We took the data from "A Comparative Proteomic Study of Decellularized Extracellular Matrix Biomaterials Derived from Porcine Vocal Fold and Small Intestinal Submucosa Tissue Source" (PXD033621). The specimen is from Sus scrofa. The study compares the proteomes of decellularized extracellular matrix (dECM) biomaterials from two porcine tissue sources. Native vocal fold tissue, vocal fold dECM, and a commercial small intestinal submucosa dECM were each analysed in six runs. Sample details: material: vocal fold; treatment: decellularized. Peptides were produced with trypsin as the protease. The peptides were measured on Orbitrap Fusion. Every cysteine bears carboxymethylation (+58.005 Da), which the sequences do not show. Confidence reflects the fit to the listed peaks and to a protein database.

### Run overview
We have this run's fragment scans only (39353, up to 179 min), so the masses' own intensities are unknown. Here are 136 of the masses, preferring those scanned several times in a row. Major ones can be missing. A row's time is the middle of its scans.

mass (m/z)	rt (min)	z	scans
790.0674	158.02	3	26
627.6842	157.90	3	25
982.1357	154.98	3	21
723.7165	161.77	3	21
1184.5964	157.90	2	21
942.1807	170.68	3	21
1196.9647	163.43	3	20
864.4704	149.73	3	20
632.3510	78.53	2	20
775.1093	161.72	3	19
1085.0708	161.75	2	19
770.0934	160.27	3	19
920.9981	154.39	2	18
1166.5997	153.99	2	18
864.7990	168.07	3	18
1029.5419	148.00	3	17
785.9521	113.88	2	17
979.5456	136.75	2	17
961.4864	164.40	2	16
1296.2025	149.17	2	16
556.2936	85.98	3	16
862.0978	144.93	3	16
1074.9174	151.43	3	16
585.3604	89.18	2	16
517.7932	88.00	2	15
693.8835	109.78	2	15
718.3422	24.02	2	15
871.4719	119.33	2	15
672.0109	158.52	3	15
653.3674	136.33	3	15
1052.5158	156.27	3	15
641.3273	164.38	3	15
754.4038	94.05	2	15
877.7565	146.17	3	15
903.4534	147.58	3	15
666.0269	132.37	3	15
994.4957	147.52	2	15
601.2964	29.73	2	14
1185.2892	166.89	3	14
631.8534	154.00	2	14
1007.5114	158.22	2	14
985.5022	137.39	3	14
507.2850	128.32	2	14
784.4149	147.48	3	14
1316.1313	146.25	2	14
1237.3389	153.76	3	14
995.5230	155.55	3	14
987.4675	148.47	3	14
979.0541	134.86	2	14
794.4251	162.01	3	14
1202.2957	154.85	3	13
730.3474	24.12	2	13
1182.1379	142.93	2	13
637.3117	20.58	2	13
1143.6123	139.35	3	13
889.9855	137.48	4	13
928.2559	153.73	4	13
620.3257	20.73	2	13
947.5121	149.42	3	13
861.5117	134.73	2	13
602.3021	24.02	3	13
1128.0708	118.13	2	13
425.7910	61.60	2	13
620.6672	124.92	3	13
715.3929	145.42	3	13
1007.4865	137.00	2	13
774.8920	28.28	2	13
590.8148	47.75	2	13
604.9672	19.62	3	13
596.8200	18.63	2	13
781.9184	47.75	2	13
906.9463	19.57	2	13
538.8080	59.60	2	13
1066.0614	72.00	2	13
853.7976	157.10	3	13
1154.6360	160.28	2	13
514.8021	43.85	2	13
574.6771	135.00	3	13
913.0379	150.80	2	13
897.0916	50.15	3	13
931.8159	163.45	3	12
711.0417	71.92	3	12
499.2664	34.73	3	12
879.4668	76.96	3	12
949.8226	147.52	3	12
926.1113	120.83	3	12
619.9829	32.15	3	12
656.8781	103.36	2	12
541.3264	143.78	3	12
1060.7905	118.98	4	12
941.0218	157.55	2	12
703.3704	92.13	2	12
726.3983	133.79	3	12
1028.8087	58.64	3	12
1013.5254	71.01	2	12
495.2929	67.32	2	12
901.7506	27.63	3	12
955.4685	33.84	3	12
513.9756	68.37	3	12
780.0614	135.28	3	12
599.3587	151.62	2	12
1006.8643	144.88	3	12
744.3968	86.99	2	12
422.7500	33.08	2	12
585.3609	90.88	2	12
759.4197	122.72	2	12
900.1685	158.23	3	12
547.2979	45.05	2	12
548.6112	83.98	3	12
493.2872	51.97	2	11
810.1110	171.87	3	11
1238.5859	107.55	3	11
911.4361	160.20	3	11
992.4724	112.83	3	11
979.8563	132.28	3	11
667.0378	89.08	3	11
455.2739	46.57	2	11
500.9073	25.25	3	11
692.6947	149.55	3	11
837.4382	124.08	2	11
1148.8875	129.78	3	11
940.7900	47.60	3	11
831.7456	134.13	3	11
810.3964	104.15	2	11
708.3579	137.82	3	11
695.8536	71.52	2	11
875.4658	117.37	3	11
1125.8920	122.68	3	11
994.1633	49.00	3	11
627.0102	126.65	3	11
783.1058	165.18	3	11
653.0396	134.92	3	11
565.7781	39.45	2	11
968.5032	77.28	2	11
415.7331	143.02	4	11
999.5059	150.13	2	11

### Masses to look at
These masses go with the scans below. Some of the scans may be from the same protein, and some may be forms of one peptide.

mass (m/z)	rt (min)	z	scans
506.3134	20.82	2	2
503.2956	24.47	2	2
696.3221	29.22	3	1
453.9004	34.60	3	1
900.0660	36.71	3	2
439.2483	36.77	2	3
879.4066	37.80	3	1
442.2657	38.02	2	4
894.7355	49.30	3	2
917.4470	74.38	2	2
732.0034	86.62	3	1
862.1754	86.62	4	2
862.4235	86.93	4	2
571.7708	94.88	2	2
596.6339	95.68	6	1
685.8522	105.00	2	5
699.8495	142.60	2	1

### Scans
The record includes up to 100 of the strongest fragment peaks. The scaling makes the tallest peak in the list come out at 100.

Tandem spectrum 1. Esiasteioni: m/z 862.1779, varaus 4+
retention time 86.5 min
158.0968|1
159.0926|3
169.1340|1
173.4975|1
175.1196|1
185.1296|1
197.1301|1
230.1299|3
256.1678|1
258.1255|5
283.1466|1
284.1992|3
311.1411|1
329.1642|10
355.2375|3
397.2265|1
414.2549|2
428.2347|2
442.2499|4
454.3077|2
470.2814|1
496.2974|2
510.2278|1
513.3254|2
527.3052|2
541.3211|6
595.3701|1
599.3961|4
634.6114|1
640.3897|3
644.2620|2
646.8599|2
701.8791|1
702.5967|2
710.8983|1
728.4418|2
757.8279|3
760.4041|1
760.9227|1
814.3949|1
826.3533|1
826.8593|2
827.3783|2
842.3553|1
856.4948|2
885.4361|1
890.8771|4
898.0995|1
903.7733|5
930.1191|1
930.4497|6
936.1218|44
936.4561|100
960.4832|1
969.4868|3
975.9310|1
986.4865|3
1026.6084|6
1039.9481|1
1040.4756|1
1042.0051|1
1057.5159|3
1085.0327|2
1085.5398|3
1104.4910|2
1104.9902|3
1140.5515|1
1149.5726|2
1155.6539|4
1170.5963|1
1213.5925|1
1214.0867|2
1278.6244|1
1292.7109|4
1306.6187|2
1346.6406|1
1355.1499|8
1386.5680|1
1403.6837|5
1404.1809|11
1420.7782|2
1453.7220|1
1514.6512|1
Shortlist:
1. WAALVVPPGEEQSYTCHVQHEGLQEPLTLR (confidence 0.99)
Explained peaks:
158.0968  y1-NH3
159.0926  Imm-W
175.1196  y1
230.1299  a2
256.1678  internal AAL
258.1255  b2
284.1992  internal ALV
329.1642  b3
355.2375  internal AALV
414.2549  a4
442.2499  b4
510.2278  internal PPGEE
513.3254  a5
541.3211  b5
599.3961  y5
640.3897  b6
646.8599  y11^2
701.8791  y12-H2O^2
710.8983  y12^2
728.4418  y6
856.4948  y7
903.7733  y23^3
936.1218  y24^3
936.4561  y24^3 iso1
1026.6084  y9
1085.0327  y18^2
1085.5398  y18^2 iso1
1140.5515  y19-NH3^2
1155.6539  y10
1213.5925  y20^2
1214.0867  y20^2 iso1
1292.7109  y11
1306.6187  y22^2
1346.6406  y23-NH3^2
1355.1499  y23^2
1403.6837  y24^2
1404.1809  y24^2 iso1
1420.7782  y12

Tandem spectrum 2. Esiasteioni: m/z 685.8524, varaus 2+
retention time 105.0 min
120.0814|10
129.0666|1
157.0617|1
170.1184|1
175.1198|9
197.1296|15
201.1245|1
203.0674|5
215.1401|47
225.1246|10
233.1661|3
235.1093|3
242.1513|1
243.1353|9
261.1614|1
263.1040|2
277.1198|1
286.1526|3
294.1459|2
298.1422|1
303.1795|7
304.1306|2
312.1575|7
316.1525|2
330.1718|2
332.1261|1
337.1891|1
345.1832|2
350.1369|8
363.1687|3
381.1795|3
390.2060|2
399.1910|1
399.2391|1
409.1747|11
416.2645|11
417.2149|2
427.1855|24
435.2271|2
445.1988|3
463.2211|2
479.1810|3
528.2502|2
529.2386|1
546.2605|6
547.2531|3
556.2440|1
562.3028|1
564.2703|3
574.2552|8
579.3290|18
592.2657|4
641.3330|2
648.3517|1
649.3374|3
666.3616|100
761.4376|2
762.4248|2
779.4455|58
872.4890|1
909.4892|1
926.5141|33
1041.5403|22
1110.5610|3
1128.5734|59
Shortlist:
1. ELSDFISYLQR (confidence 0.99)
Explained peaks:
120.0814  Imm-F
175.1198  y1
201.1245  internal LS
203.0674  internal SD
215.1401  a2
225.1246  b2-H2O
233.1661  internal FI-CO
235.1093  internal DF-CO
242.1513  internal LQ
243.1353  b2
261.1614  internal FI
263.1040  internal DF
286.1526  y2-NH3
298.1422  internal LSD-H2O
303.1795  y2
312.1575  b3-H2O
316.1525  internal LSD
330.1718  b3
332.1261  internal SDF-H2O
350.1369  internal SDF
399.2391  y3-NH3
416.2645  y3
427.1855  b4-H2O
445.1988  b4
463.2211  internal LSDF
562.3028  y4-NH3
564.2703  a5
574.2552  b5-H2O
579.3290  y4
592.2657  b5
648.3517  y5-H2O
649.3374  y5-NH3
666.3616  y5
761.4376  y6-H2O
762.4248  y6-NH3
779.4455  y6
909.4892  y7-NH3
926.5141  y7
1041.5403  y8
1110.5610  y9-H2O
1128.5734  y9

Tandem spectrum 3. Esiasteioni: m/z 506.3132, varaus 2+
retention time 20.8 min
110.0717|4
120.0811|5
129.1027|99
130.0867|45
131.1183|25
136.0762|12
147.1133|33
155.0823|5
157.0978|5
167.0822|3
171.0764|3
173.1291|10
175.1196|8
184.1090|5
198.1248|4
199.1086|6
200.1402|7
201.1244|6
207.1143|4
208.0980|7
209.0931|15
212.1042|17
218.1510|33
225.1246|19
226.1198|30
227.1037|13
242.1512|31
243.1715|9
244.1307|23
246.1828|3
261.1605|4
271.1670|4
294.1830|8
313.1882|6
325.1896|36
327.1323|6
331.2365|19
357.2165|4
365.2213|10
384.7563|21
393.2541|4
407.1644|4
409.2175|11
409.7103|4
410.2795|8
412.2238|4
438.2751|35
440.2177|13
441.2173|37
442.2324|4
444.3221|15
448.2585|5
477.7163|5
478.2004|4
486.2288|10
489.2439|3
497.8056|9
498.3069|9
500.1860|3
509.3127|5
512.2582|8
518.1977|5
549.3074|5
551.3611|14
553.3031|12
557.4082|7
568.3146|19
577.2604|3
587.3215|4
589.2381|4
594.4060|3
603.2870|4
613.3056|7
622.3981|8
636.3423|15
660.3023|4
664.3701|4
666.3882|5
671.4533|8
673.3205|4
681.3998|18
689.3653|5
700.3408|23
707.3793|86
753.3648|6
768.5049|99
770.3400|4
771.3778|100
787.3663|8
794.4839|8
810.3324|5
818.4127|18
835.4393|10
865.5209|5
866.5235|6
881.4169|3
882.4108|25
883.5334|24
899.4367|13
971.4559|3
Shortlist:
1. KDPNIIIAK (confidence 0.99)
Explained peaks:
129.1027  y1-H2O
130.0867  y1-NH3
147.1133  y1
200.1402  y2-H2O
201.1244  y2-NH3
218.1510  y2
226.1198  b2-H2O
227.1037  b2-NH3
244.1307  b2
313.1882  a3
325.1896  internal PNI
327.1323  internal DPN
331.2365  y3
384.7563  y7^2
438.2751  internal PNII
440.2177  internal DPNI
444.3221  y4
497.8056  precursor-NH3^2
498.3069  precursor-NH3^2 iso1
551.3611  internal PNIII
557.4082  y5
568.3146  b5
622.3981  internal PNIIIA
664.3701  b6-NH3
671.4533  y6
681.3998  b6
768.5049  y7
794.4839  b7
865.5209  b8
883.5334  y8

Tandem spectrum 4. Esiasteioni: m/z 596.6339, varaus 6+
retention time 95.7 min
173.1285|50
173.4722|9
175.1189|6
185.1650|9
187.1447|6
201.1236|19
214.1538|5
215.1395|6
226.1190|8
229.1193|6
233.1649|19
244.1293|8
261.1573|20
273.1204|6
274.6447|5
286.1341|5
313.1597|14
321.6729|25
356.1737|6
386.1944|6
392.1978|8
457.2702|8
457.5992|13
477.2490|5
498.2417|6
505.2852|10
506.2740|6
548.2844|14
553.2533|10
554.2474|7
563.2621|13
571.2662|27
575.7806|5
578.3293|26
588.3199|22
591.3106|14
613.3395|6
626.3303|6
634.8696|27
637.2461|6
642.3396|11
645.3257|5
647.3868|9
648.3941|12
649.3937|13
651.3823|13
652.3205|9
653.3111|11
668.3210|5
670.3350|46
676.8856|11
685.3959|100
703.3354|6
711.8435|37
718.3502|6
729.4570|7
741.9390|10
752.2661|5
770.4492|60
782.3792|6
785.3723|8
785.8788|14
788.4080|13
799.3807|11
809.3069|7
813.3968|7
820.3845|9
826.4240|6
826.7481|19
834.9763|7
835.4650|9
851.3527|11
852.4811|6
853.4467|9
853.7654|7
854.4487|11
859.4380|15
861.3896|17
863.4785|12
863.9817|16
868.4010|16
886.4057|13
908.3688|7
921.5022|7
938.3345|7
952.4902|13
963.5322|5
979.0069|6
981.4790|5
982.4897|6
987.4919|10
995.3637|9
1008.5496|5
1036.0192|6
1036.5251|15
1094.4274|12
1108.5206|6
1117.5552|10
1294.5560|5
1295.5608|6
Shortlist:
1. FAHTNVESLVDKYDDDGEGITLFRPLHLMNK (confidence 0.99)
Explained peaks:
173.1285  internal SL-CO
187.1447  internal IT-CO
201.1236  internal SL
215.1395  internal IT
229.1193  internal VE
244.1293  y2-NH3
261.1573  y2
286.1341  b5^2
313.1597  y5-NH3^2
321.6729  y5^2
356.1737  b3
392.1978  y3
457.2702  y11^3
505.2852  y4
553.2533  b5-H2O
554.2474  b5-NH3
571.2662  b5
578.3293  y9^2
634.8696  y10^2
642.3396  y5
652.3205  b6-H2O
653.3111  b6-NH3
670.3350  b6
676.8856  y11-NH3^2
685.3959  y11^2
741.9390  y12^2
770.4492  y13^2
799.3807  b7
826.4240  y21^3
834.9763  y14^2
835.4650  y7-NH3
852.4811  y7
859.4380  y22^3
863.4785  y15^2
863.9817  y15^2 iso1
868.4010  b8-H2O
886.4057  b8
981.4790  b9-H2O
982.4897  b9-H2O iso1
1036.0192  y18^2
1036.5251  y18^2 iso1
1117.5552  y19^2

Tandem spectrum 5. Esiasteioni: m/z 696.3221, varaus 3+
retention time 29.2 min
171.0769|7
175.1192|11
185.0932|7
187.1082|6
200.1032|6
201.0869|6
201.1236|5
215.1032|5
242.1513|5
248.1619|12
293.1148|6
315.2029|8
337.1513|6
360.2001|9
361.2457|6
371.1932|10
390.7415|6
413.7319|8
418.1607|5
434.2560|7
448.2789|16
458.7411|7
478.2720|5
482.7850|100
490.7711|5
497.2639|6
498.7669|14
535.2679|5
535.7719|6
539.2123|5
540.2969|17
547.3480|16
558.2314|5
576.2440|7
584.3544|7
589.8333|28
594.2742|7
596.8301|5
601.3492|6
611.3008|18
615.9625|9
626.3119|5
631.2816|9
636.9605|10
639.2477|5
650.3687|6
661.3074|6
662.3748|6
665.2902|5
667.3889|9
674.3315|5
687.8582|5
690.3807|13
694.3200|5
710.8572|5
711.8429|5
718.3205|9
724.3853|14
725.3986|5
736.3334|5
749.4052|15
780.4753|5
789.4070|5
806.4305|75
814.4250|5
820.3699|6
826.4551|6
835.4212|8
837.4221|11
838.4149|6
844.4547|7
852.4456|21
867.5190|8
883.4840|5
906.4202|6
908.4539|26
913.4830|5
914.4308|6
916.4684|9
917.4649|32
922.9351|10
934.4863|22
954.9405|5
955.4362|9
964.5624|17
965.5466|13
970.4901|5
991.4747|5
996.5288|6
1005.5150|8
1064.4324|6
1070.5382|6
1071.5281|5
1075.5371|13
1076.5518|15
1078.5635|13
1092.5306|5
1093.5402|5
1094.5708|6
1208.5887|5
Shortlist:
1. GGSYTQAAGSDSAQGSDVSLTK (confidence 0.99)
Explained peaks:
200.1032  internal AAG
248.1619  y2
361.2457  y3
448.2789  y4
458.7411  y9-H2O^2
547.3480  y5
576.2440  b6-H2O
662.3748  y6
665.2902  b7
711.8429  y15^2
718.3205  b8-H2O
736.3334  b8
749.4052  y7
789.4070  y8-NH3
806.4305  y8
916.4684  y9-H2O
917.4649  y9-NH3
934.4863  y9
1005.5150  y10
1064.4324  b12-H2O
1075.5371  y11-NH3

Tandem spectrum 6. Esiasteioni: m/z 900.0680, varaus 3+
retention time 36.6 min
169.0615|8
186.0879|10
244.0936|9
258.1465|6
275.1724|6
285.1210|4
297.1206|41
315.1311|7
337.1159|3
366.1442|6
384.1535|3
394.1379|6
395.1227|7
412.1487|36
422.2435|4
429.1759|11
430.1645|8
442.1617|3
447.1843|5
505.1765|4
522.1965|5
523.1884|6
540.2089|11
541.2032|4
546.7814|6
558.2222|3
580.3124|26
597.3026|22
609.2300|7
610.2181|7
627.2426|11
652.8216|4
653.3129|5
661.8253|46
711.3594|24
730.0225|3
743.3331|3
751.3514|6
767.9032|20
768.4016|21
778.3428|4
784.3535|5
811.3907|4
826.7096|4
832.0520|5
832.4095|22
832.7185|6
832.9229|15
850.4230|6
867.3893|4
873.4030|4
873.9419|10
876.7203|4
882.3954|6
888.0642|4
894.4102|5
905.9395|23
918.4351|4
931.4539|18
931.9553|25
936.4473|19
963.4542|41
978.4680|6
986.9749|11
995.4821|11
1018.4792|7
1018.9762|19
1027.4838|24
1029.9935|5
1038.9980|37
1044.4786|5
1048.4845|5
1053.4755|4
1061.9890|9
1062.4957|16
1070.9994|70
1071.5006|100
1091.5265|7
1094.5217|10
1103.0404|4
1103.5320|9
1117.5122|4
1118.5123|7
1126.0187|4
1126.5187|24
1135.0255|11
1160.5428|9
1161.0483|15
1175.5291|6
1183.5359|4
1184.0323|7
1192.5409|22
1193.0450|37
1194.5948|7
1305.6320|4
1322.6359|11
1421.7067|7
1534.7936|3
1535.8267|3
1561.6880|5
Shortlist:
1. EGQDQSQDM(ox)ELVETRPSGDGTFQK (confidence 0.99)
Explained peaks:
169.0615  b2-H2O
186.0879  internal GQ
244.0936  internal QD
258.1465  y2-NH3
275.1724  y2
297.1206  b3-H2O
315.1311  b3
412.1487  b4-H2O
422.2435  y3
429.1759  internal GQDQ
430.1645  b4
540.2089  b5-H2O
546.7814  y10^2
558.2222  b5
580.3124  y5
597.3026  y11^2
627.2426  b6-H2O
652.8216  y12-H2O^2
653.3129  y12-NH3^2
661.8253  y12^2
711.3594  y13^2
767.9032  y14^2
768.4016  y14^2 iso1
873.9419  y16-CH4SO^2
905.9395  y16^2
918.4351  y9-H2O
931.4539  y17-CH4SO^2
931.9553  y17-CH4SO^2 iso1
936.4473  y9
963.4542  y17^2
995.4821  y18-CH4SO^2
1018.4792  y18-H2O^2
1018.9762  y18-NH3^2
1027.4838  y18^2
1038.9980  y19-CH4SO^2
1061.9890  y19-H2O^2
1062.4957  y19-NH3^2
1070.9994  y19^2
1071.5006  y19^2 iso1
1126.0187  y20-H2O^2
1126.5187  y20-NH3^2
1135.0255  y20^2
1160.5428  y21-CH4SO^2
1161.0483  y21-CH4SO^2 iso1
1183.5359  y21-H2O^2
1184.0323  y21-NH3^2
1192.5409  y21^2
1193.0450  y21^2 iso1
1322.6359  y12
1421.7067  y13
1534.7936  y14

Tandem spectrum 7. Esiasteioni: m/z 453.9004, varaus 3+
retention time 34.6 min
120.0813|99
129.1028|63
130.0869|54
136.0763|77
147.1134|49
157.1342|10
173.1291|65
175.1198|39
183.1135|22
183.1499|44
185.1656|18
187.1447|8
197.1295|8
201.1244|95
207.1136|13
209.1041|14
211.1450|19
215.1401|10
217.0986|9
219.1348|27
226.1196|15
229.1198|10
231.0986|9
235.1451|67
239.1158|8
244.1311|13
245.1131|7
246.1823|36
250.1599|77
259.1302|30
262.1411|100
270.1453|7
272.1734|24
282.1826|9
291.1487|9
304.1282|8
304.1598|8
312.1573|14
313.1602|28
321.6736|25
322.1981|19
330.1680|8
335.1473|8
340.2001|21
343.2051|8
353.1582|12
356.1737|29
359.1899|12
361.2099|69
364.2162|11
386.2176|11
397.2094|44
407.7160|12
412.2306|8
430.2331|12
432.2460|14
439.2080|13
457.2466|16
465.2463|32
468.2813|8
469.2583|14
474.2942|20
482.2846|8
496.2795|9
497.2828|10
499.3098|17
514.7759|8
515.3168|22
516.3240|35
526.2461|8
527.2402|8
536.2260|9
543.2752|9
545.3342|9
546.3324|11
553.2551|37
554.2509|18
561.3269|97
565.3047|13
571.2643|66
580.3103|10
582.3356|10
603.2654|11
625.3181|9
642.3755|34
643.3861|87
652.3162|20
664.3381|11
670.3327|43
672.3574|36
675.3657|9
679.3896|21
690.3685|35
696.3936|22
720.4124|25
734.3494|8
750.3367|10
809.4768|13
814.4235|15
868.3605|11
Relative to scan 4, the neutral mass is about 2215.08 Da lighter. Shared peaks include that scan's b3, b5 and b6.
Shortlist:
1. FAHTNVESLVDK (confidence 0.99)
Explained peaks:
120.0813  Imm-F
129.1028  y1-H2O
130.0869  y1-NH3
147.1134  y1
244.1311  y2-H2O
245.1131  y2-NH3
262.1411  y2
312.1573  internal ESL-H2O
330.1680  internal ESL
335.1473  internal HTN-H2O
353.1582  internal HTN
356.1737  b3
361.2099  y3
386.2176  y7-H2O^2
439.2080  b4-H2O
474.2942  y4
553.2551  b5-H2O
561.3269  y5
571.2643  b5
670.3327  b6
672.3574  y6-H2O
690.3685  y6

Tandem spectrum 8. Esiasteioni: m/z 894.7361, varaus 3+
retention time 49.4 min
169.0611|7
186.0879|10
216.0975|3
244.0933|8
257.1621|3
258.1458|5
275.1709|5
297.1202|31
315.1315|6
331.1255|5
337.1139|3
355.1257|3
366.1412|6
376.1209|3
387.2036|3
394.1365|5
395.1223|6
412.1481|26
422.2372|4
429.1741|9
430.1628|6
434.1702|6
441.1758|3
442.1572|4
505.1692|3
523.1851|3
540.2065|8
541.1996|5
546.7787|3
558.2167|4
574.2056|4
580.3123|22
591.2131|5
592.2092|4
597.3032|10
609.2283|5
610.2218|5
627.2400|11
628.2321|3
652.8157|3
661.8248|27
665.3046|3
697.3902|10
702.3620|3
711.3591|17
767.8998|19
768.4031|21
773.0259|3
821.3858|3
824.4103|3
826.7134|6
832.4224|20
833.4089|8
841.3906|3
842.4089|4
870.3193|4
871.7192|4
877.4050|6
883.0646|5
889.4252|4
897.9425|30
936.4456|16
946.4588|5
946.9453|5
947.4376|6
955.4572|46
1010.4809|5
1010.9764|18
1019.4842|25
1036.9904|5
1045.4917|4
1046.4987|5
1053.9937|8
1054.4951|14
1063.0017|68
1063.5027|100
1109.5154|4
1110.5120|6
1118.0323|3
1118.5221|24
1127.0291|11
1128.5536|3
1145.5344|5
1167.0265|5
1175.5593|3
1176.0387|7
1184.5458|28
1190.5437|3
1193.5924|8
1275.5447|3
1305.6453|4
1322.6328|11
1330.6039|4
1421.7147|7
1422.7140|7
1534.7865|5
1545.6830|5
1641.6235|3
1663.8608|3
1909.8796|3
Against scan 6, the neutral mass is about 16.00 Da lighter. The peaks in common include scan 6's y10^2, y11^2, y12, y12^2, y13, y13^2, y14 and y14^2. Moved by the same mass, divided by the ion's charge: that scan's y16^2 to 897.9425, y17^2 to 955.4572, y18^2 to 1019.4842, y19^2 to 1063.0017, y20^2 to 1127.0291.
Shortlist:
1. EGQDQSQDMELVETRPSGDGTFQK (confidence 0.99)
Explained peaks:
169.0611  b2-H2O
186.0879  internal GQ
216.0975  internal QS
244.0933  internal QD
257.1621  y2-H2O
258.1458  y2-NH3
275.1709  y2
297.1202  b3-H2O
315.1315  b3
331.1255  internal DQS
376.1209  internal DME
387.2036  internal ETR
412.1481  b4-H2O
422.2372  y3
429.1741  internal GQDQ
430.1628  b4
540.2065  b5-H2O
546.7787  y10^2
558.2167  b5
580.3123  y5
597.3032  y11^2
627.2400  b6-H2O
628.2321  b6-NH3
652.8157  y12-H2O^2
661.8248  y12^2
711.3591  y13^2
767.8998  y14^2
768.4031  y14^2 iso1
821.3858  y8-H2O
832.4224  y15^2
870.3193  b8-H2O
889.4252  y16-NH3^2
897.9425  y16^2
936.4456  y9
946.4588  y17-H2O^2
946.9453  y17-NH3^2
955.4572  y17^2
1010.4809  y18-H2O^2
1010.9764  y18-NH3^2
1019.4842  y18^2
1053.9937  y19-H2O^2
1054.4951  y19-NH3^2
1063.0017  y19^2
1063.5027  y19^2 iso1
1118.0323  y20-H2O^2
1118.5221  y20-NH3^2
1127.0291  y20^2
1176.0387  y21-NH3^2
1184.5458  y21^2
1193.5924  y11
1322.6328  y12
1421.7147  y13
1422.7140  y13 iso1
1534.7865  y14

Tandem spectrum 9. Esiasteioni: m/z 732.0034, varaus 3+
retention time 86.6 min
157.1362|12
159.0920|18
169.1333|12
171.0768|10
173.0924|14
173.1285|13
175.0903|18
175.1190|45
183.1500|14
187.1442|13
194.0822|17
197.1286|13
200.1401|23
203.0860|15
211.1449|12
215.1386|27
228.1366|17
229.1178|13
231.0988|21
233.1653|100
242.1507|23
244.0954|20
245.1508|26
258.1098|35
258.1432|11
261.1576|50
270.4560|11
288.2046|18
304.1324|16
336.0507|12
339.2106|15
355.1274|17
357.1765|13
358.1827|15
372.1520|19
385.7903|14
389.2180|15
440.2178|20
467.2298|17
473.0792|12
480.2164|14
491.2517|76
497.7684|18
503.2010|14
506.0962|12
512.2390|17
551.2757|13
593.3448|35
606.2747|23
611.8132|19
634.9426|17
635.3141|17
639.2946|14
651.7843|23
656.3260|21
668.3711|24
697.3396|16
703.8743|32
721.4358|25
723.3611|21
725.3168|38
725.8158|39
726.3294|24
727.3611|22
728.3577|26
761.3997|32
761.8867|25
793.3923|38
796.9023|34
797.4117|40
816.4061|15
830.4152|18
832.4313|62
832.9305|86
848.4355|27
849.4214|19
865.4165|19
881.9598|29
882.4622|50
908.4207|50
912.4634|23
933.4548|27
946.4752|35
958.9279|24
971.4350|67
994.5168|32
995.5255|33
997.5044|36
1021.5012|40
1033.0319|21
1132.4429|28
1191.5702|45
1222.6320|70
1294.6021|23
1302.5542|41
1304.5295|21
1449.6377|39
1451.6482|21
Shortlist:
1. FIQENIFGICPHMTEDNK (confidence 0.90)
Explained peaks:
233.1653  a2
261.1576  b2
389.2180  b3
606.2747  y5
651.7843  y11^2
725.3168  y12^2
725.8158  y12^2 iso1
726.3294  precursor-NH3^3
728.3577  b6-NH3
958.9279  b16-NH3^2
971.4350  y8
1132.4429  y9
1302.5542  y11
1449.6377  y12

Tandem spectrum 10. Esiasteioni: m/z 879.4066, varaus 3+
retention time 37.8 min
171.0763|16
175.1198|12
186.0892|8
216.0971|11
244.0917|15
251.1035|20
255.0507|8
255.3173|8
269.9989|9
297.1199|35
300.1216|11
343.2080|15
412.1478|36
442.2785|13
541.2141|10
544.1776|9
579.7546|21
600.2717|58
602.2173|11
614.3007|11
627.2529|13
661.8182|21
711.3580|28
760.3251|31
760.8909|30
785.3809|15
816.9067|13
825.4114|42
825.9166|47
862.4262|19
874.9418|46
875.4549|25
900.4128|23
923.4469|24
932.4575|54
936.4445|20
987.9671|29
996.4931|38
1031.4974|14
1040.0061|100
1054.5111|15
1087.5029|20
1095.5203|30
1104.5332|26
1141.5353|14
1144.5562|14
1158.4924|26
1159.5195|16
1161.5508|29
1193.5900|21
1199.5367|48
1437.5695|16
Shortlist:
1. EGQDQSQDVEVVETRPSGDGTFQK (confidence 0.90)
Explained peaks:
186.0892  internal GQ
216.0971  internal QS
244.0917  internal QD
297.1199  b3-H2O
412.1478  b4-H2O
661.8182  y12^2
711.3580  y13^2
760.8909  y14^2
816.9067  y15-NH3^2
825.4114  y15^2
825.9166  y15^2 iso1
874.9418  y16^2
923.4469  y17-H2O^2
932.4575  y17^2
936.4445  y9
987.9671  y18-NH3^2
996.4931  y18^2
1031.4974  y19-NH3^2
1040.0061  y19^2
1095.5203  y20-NH3^2
1161.5508  y21^2
1193.5900  y11

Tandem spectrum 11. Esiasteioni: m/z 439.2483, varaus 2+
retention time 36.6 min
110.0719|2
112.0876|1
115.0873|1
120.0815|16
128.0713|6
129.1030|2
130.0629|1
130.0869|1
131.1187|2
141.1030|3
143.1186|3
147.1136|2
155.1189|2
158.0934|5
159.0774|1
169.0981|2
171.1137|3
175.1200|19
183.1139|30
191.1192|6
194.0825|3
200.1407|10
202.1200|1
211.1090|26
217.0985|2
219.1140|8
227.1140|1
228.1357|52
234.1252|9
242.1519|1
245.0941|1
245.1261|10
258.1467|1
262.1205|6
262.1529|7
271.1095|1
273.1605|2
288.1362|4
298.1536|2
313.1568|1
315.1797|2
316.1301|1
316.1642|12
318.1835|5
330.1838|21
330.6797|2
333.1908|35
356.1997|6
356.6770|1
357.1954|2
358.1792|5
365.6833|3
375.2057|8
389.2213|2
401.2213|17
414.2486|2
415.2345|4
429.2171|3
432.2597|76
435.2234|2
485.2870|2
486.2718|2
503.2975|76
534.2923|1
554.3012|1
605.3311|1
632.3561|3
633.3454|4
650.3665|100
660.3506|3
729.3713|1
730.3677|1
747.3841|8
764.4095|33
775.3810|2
Shortlist:
1. LNFAVASR (confidence 0.99)
Explained peaks:
112.0876  Imm-R-NH3
120.0815  Imm-F
143.1186  internal AV-CO
158.0934  y1-NH3
159.0774  internal AS
171.1137  internal AV
175.1200  y1
191.1192  internal FA-CO
200.1407  a2
211.1090  b2-NH3
219.1140  internal FA
228.1357  b2
234.1252  internal NF-CO
242.1519  internal AVA
245.1261  y2-NH3
258.1467  internal VAS
262.1205  internal NF
262.1529  y2
315.1797  y3-H2O
316.1642  y3-NH3
318.1835  internal FAV
333.1908  y3
357.1954  b3-H2O
358.1792  b3-NH3
375.2057  b3
389.2213  internal FAVA
414.2486  y4-H2O
415.2345  y4-NH3
429.2171  b4-NH3
432.2597  y4
485.2870  y5-H2O
486.2718  y5-NH3
503.2975  y5
632.3561  y6-H2O
633.3454  y6-NH3
650.3665  y6
747.3841  y7-NH3
764.4095  y7

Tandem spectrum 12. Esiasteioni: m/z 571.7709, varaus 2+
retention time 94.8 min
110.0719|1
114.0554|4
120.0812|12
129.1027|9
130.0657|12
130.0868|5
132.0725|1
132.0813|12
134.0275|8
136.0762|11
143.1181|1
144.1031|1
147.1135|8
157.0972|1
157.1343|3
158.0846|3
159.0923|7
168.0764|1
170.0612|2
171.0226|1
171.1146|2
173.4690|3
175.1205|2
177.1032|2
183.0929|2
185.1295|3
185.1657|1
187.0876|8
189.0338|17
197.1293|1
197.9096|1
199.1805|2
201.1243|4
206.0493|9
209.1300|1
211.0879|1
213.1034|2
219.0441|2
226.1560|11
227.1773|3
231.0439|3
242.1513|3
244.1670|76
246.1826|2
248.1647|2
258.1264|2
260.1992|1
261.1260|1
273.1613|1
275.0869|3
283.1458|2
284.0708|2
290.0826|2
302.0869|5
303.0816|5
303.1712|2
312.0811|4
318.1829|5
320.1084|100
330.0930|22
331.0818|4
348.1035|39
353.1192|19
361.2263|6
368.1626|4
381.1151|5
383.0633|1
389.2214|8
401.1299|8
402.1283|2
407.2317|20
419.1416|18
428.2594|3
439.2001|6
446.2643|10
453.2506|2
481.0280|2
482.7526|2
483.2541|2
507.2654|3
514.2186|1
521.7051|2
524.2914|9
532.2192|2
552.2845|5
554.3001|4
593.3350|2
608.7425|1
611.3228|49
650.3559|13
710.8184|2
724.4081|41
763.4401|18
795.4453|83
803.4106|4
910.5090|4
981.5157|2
Shortlist:
1. CWALGFYPK (confidence 0.99)
Explained peaks:
120.0812  Imm-F
129.1027  y1-H2O
130.0868  y1-NH3
134.0275  a1
136.0762  Imm-Y
143.1181  internal LG-CO
147.1135  y1
157.1343  internal AL-CO
159.0923  Imm-W
171.1146  internal LG
185.1295  internal AL
226.1560  y2-H2O
242.1513  internal ALG
244.1670  y2
258.1264  internal WA
261.1260  internal YP
318.1829  internal LGF
320.1084  a2
330.0930  b2-H2O
348.1035  b2
368.1626  internal GFY
389.2214  y3-H2O
401.1299  b3-H2O
407.2317  y3
419.1416  b3
482.7526  y8-NH3^2
483.2541  y8-NH3^2 iso1
514.2186  b4-H2O
554.3001  y4
611.3228  y5
724.4081  y6
795.4453  y7

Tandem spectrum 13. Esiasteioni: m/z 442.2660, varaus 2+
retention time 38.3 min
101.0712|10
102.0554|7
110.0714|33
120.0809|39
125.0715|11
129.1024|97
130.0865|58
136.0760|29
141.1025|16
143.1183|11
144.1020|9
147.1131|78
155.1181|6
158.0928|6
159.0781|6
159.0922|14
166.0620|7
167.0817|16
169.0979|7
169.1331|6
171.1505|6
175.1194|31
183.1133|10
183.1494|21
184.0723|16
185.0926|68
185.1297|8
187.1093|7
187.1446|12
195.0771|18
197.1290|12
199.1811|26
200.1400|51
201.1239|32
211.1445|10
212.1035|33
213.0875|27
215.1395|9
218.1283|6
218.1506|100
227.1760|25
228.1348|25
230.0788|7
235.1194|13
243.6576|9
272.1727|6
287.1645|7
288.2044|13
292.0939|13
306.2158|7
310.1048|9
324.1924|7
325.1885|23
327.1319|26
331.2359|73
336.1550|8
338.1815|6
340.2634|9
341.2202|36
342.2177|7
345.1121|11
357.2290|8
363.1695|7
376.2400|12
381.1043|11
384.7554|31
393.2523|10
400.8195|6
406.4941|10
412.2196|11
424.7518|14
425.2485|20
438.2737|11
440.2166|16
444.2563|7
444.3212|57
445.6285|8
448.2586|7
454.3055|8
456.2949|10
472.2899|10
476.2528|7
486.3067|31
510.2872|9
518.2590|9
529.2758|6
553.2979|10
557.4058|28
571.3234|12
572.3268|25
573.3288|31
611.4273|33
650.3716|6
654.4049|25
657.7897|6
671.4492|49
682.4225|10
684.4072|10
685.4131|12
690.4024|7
Compared with scan 3, the neutral mass is about 128.09 Da lighter. The peaks in common include that scan's y1, y2, y3, y4, y5, y6 and y7^2. Moved by the same mass: scan 3's b5 to 440.2166 (b4 here), b6 to 553.2979 (b5 here).
Shortlist:
1. DPNIIIAK (confidence 0.99)
Explained peaks:
129.1024  y1-H2O
130.0865  y1-NH3
147.1131  y1
185.0926  a2
195.0771  b2-H2O
200.1400  y2-H2O
201.1239  y2-NH3
213.0875  b2
218.1506  y2
310.1048  b3-NH3
325.1885  internal PNI
327.1319  b3
331.2359  y3
340.2634  internal III
341.2202  internal NII
376.2400  y7-NH3^2
384.7554  y7^2
412.2196  a4
438.2737  internal PNII
440.2166  b4
444.3212  y4
454.3055  internal NIII
553.2979  b5
557.4058  y5
671.4492  y6

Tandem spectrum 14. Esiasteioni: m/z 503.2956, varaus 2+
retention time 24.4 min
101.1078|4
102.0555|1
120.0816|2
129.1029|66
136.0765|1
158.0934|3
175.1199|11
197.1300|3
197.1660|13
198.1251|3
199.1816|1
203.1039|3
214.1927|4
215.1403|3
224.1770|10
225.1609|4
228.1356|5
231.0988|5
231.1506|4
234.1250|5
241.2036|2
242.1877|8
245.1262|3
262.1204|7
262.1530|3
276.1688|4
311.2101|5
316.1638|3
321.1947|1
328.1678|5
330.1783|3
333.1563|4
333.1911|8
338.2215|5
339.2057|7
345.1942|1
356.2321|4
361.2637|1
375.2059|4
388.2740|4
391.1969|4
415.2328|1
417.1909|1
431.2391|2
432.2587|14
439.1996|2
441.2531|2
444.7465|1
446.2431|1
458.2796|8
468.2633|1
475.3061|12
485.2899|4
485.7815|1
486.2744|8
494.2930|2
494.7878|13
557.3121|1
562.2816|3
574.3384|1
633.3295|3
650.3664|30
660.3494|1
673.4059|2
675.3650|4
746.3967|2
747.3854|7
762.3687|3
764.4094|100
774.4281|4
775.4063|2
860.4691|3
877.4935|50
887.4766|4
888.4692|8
Compared with scan 11, this peptide measures about 128.09 Da heavier. Recurring here: scan 11's y1, y2, y3, y4, y6 and y7. Shifted by that mass: scan 11's b2 to 356.2321 (b3 here).
Shortlist:
1. KLNFAVASR (confidence 0.99)
Explained peaks:
101.1078  a1
120.0816  Imm-F
158.0934  y1-NH3
175.1199  y1
214.1927  a2
224.1770  b2-H2O
225.1609  b2-NH3
228.1356  internal LN
234.1250  internal NF-CO
242.1877  b2
245.1262  y2-NH3
262.1204  internal NF
262.1530  y2
316.1638  y3-NH3
333.1563  internal NFA
333.1911  y3
338.2215  b3-H2O
339.2057  b3-NH3
356.2321  b3
375.2059  internal LNF
415.2328  y4-NH3
432.2587  y4
446.2431  internal LNFA
485.2899  b4-H2O
486.2744  b4-NH3
494.2930  precursor-H2O^2
494.7878  precursor-NH3^2
557.3121  b5-NH3
574.3384  b5
650.3664  y6
673.4059  b6
746.3967  y7-H2O
747.3854  y7-NH3
764.4094  y7
860.4691  y8-NH3
877.4935  y8

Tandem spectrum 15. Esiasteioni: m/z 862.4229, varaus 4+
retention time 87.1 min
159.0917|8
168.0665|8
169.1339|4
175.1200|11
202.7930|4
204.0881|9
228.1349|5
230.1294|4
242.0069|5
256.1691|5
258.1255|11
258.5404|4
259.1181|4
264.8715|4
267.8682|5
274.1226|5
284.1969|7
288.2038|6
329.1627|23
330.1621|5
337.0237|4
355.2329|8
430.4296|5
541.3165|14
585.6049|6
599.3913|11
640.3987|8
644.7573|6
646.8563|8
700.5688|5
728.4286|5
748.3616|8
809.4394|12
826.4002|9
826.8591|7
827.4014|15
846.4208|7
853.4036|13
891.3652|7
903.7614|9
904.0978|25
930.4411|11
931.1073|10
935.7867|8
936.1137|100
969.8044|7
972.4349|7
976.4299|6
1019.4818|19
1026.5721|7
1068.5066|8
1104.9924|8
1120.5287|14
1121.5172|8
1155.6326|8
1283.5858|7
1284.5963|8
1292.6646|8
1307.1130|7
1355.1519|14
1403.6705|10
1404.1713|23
Shortlist:
1. WAALVVPPGEEQSYTCHVQ(deam)HEGLQEPLTLR (confidence 0.35)
2. WAALVVPPGEEQ(deam)SYTCHVQHEGLQEPLTLR (confidence 0.30)
3. WAALVVPPGEEQSYTCHVQHEGLQEPLTLR with an M+1 precursor (confidence 0.15)
4. something unlisted (confidence 0.20)
Explained peaks under the best match:
159.0917  Imm-W
175.1200  y1
230.1294  a2
256.1691  internal AAL
258.1255  b2
284.1969  internal ALV
288.2038  y2
329.1627  b3
541.3165  b5
599.3913  y5
646.8563  y11^2
728.4286  y6
904.0978  y23^3
1155.6326  y10
1307.1130  y22^2
1404.1713  y24^2

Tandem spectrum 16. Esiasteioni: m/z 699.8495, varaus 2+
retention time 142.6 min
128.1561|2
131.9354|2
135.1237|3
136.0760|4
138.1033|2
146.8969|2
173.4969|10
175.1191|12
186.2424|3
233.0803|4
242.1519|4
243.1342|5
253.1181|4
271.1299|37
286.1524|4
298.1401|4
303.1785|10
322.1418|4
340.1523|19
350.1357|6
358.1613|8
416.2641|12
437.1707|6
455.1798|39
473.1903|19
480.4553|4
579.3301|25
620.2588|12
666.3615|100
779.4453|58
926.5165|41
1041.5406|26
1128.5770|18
Compared with scan 2, the neutral mass is about 27.99 Da heavier. Recurring here: scan 2's y2, y3, y4, y5, y6, y7, y8 and y9. Shifted by that mass: scan 2's b2 to 271.1299, b3 to 358.1613, b4 to 473.1903, b5 to 620.2588.
Shortlist:
1. (fo)-ELSDFISYLQR (confidence 0.90)
Explained peaks:
136.0760  Imm-Y
175.1191  y1
242.1519  internal LQ
243.1342  a2
253.1181  b2-H2O
271.1299  b2
286.1524  y2-NH3
303.1785  y2
340.1523  b3-H2O
350.1357  internal SDF
358.1613  b3
416.2641  y3
455.1798  b4-H2O
473.1903  b4
579.3301  y4
620.2588  b5
666.3615  y5
779.4453  y6
926.5165  y7
1041.5406  y8
1128.5770  y9

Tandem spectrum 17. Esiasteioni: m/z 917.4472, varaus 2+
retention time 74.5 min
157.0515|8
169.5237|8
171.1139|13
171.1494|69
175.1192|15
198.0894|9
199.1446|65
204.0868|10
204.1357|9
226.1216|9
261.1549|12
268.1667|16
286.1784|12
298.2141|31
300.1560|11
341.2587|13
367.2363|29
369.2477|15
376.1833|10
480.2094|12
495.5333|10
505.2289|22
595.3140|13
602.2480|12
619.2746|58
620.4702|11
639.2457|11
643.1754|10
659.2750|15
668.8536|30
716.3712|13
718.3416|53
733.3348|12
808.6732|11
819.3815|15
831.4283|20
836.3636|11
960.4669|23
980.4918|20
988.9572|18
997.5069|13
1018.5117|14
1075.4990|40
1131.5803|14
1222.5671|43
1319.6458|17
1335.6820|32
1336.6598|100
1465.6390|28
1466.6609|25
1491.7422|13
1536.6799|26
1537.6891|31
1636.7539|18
Shortlist:
1. VVVAENFDEIVNDENK (confidence 0.99)
Explained peaks:
171.1139  internal VA
171.1494  a2
199.1446  b2
261.1549  y2
298.2141  b3
300.1560  internal VAE
341.2587  a4
369.2477  b4
505.2289  y4
595.3140  b6-NH3
602.2480  y5-NH3
619.2746  y5
718.3416  y6
733.3348  y12^2
831.4283  y7
960.4669  y8
1075.4990  y9
1222.5671  y10
1465.6390  y12
1536.6799  y13
1537.6891  y13 iso1

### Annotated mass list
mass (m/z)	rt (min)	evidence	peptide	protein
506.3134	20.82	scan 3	KDPNIIIAK	grp-58
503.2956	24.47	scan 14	KLNFAVASR	grp-58
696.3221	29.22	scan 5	GGSYTQAAGSDSAQGSDVSLTK	a variant or close relative of Ig-like domain-containing protein (A0A4X1VIX9)
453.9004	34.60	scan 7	FAHTNVESLVDK	grp-58
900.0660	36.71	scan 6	EGQDQSQDM(ox)ELVETRPSGDGTFQK	Ig-like domain-containing protein (A0A4X1VIX9)
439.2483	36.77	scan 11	LNFAVASR	grp-58
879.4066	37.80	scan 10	EGQDQSQDVEVVETRPSGDGTFQK	a variant or close relative of Ig-like domain-containing protein (A0A4X1VIX9)
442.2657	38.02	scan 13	DPNIIIAK	grp-58
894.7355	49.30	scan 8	EGQDQSQDMELVETRPSGDGTFQK	Ig-like domain-containing protein (A0A4X1VIX9)
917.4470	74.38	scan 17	VVVAENFDEIVNDENK	grp-58
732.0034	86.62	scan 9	FIQENIFGICPHMTEDNK	grp-58
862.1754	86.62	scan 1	WAALVVPPGEEQSYTCHVQHEGLQEPLTLR	Ig-like domain-containing protein (A0A4X1VIX9)
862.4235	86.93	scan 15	WAALVVPPGEEQSYTCHVQ(deam)HEGLQEPLTLR (only a guess)	Ig-like domain-containing protein (A0A4X1VIX9), if the peptide is right
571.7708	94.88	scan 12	CWALGFYPK	Ig-like domain-containing protein (A0A4X1VIX9)
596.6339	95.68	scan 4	FAHTNVESLVDKYDDDGEGITLFRPLHLMNK	grp-58
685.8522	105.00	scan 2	ELSDFISYLQR	grp-58
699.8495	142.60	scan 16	(fo)-ELSDFISYLQR	grp-58

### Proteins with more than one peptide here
- Scans 1, 5, 6, 8, 10 and 12: 5 peptides of Ig-like domain-containing protein (A0A4X1VIX9) or of its close relatives. Scan 15 may belong here too.
- Scans 2, 3, 4, 7, 9, 11, 13, 14, 16 and 17: 9 peptides of Protein disulfide-isomerase (grp-58, E1CAJ5). These scans cover residues 184-214, 235-252, 296-304, 380-395, 425-433 and 472-482 of its 505 residues.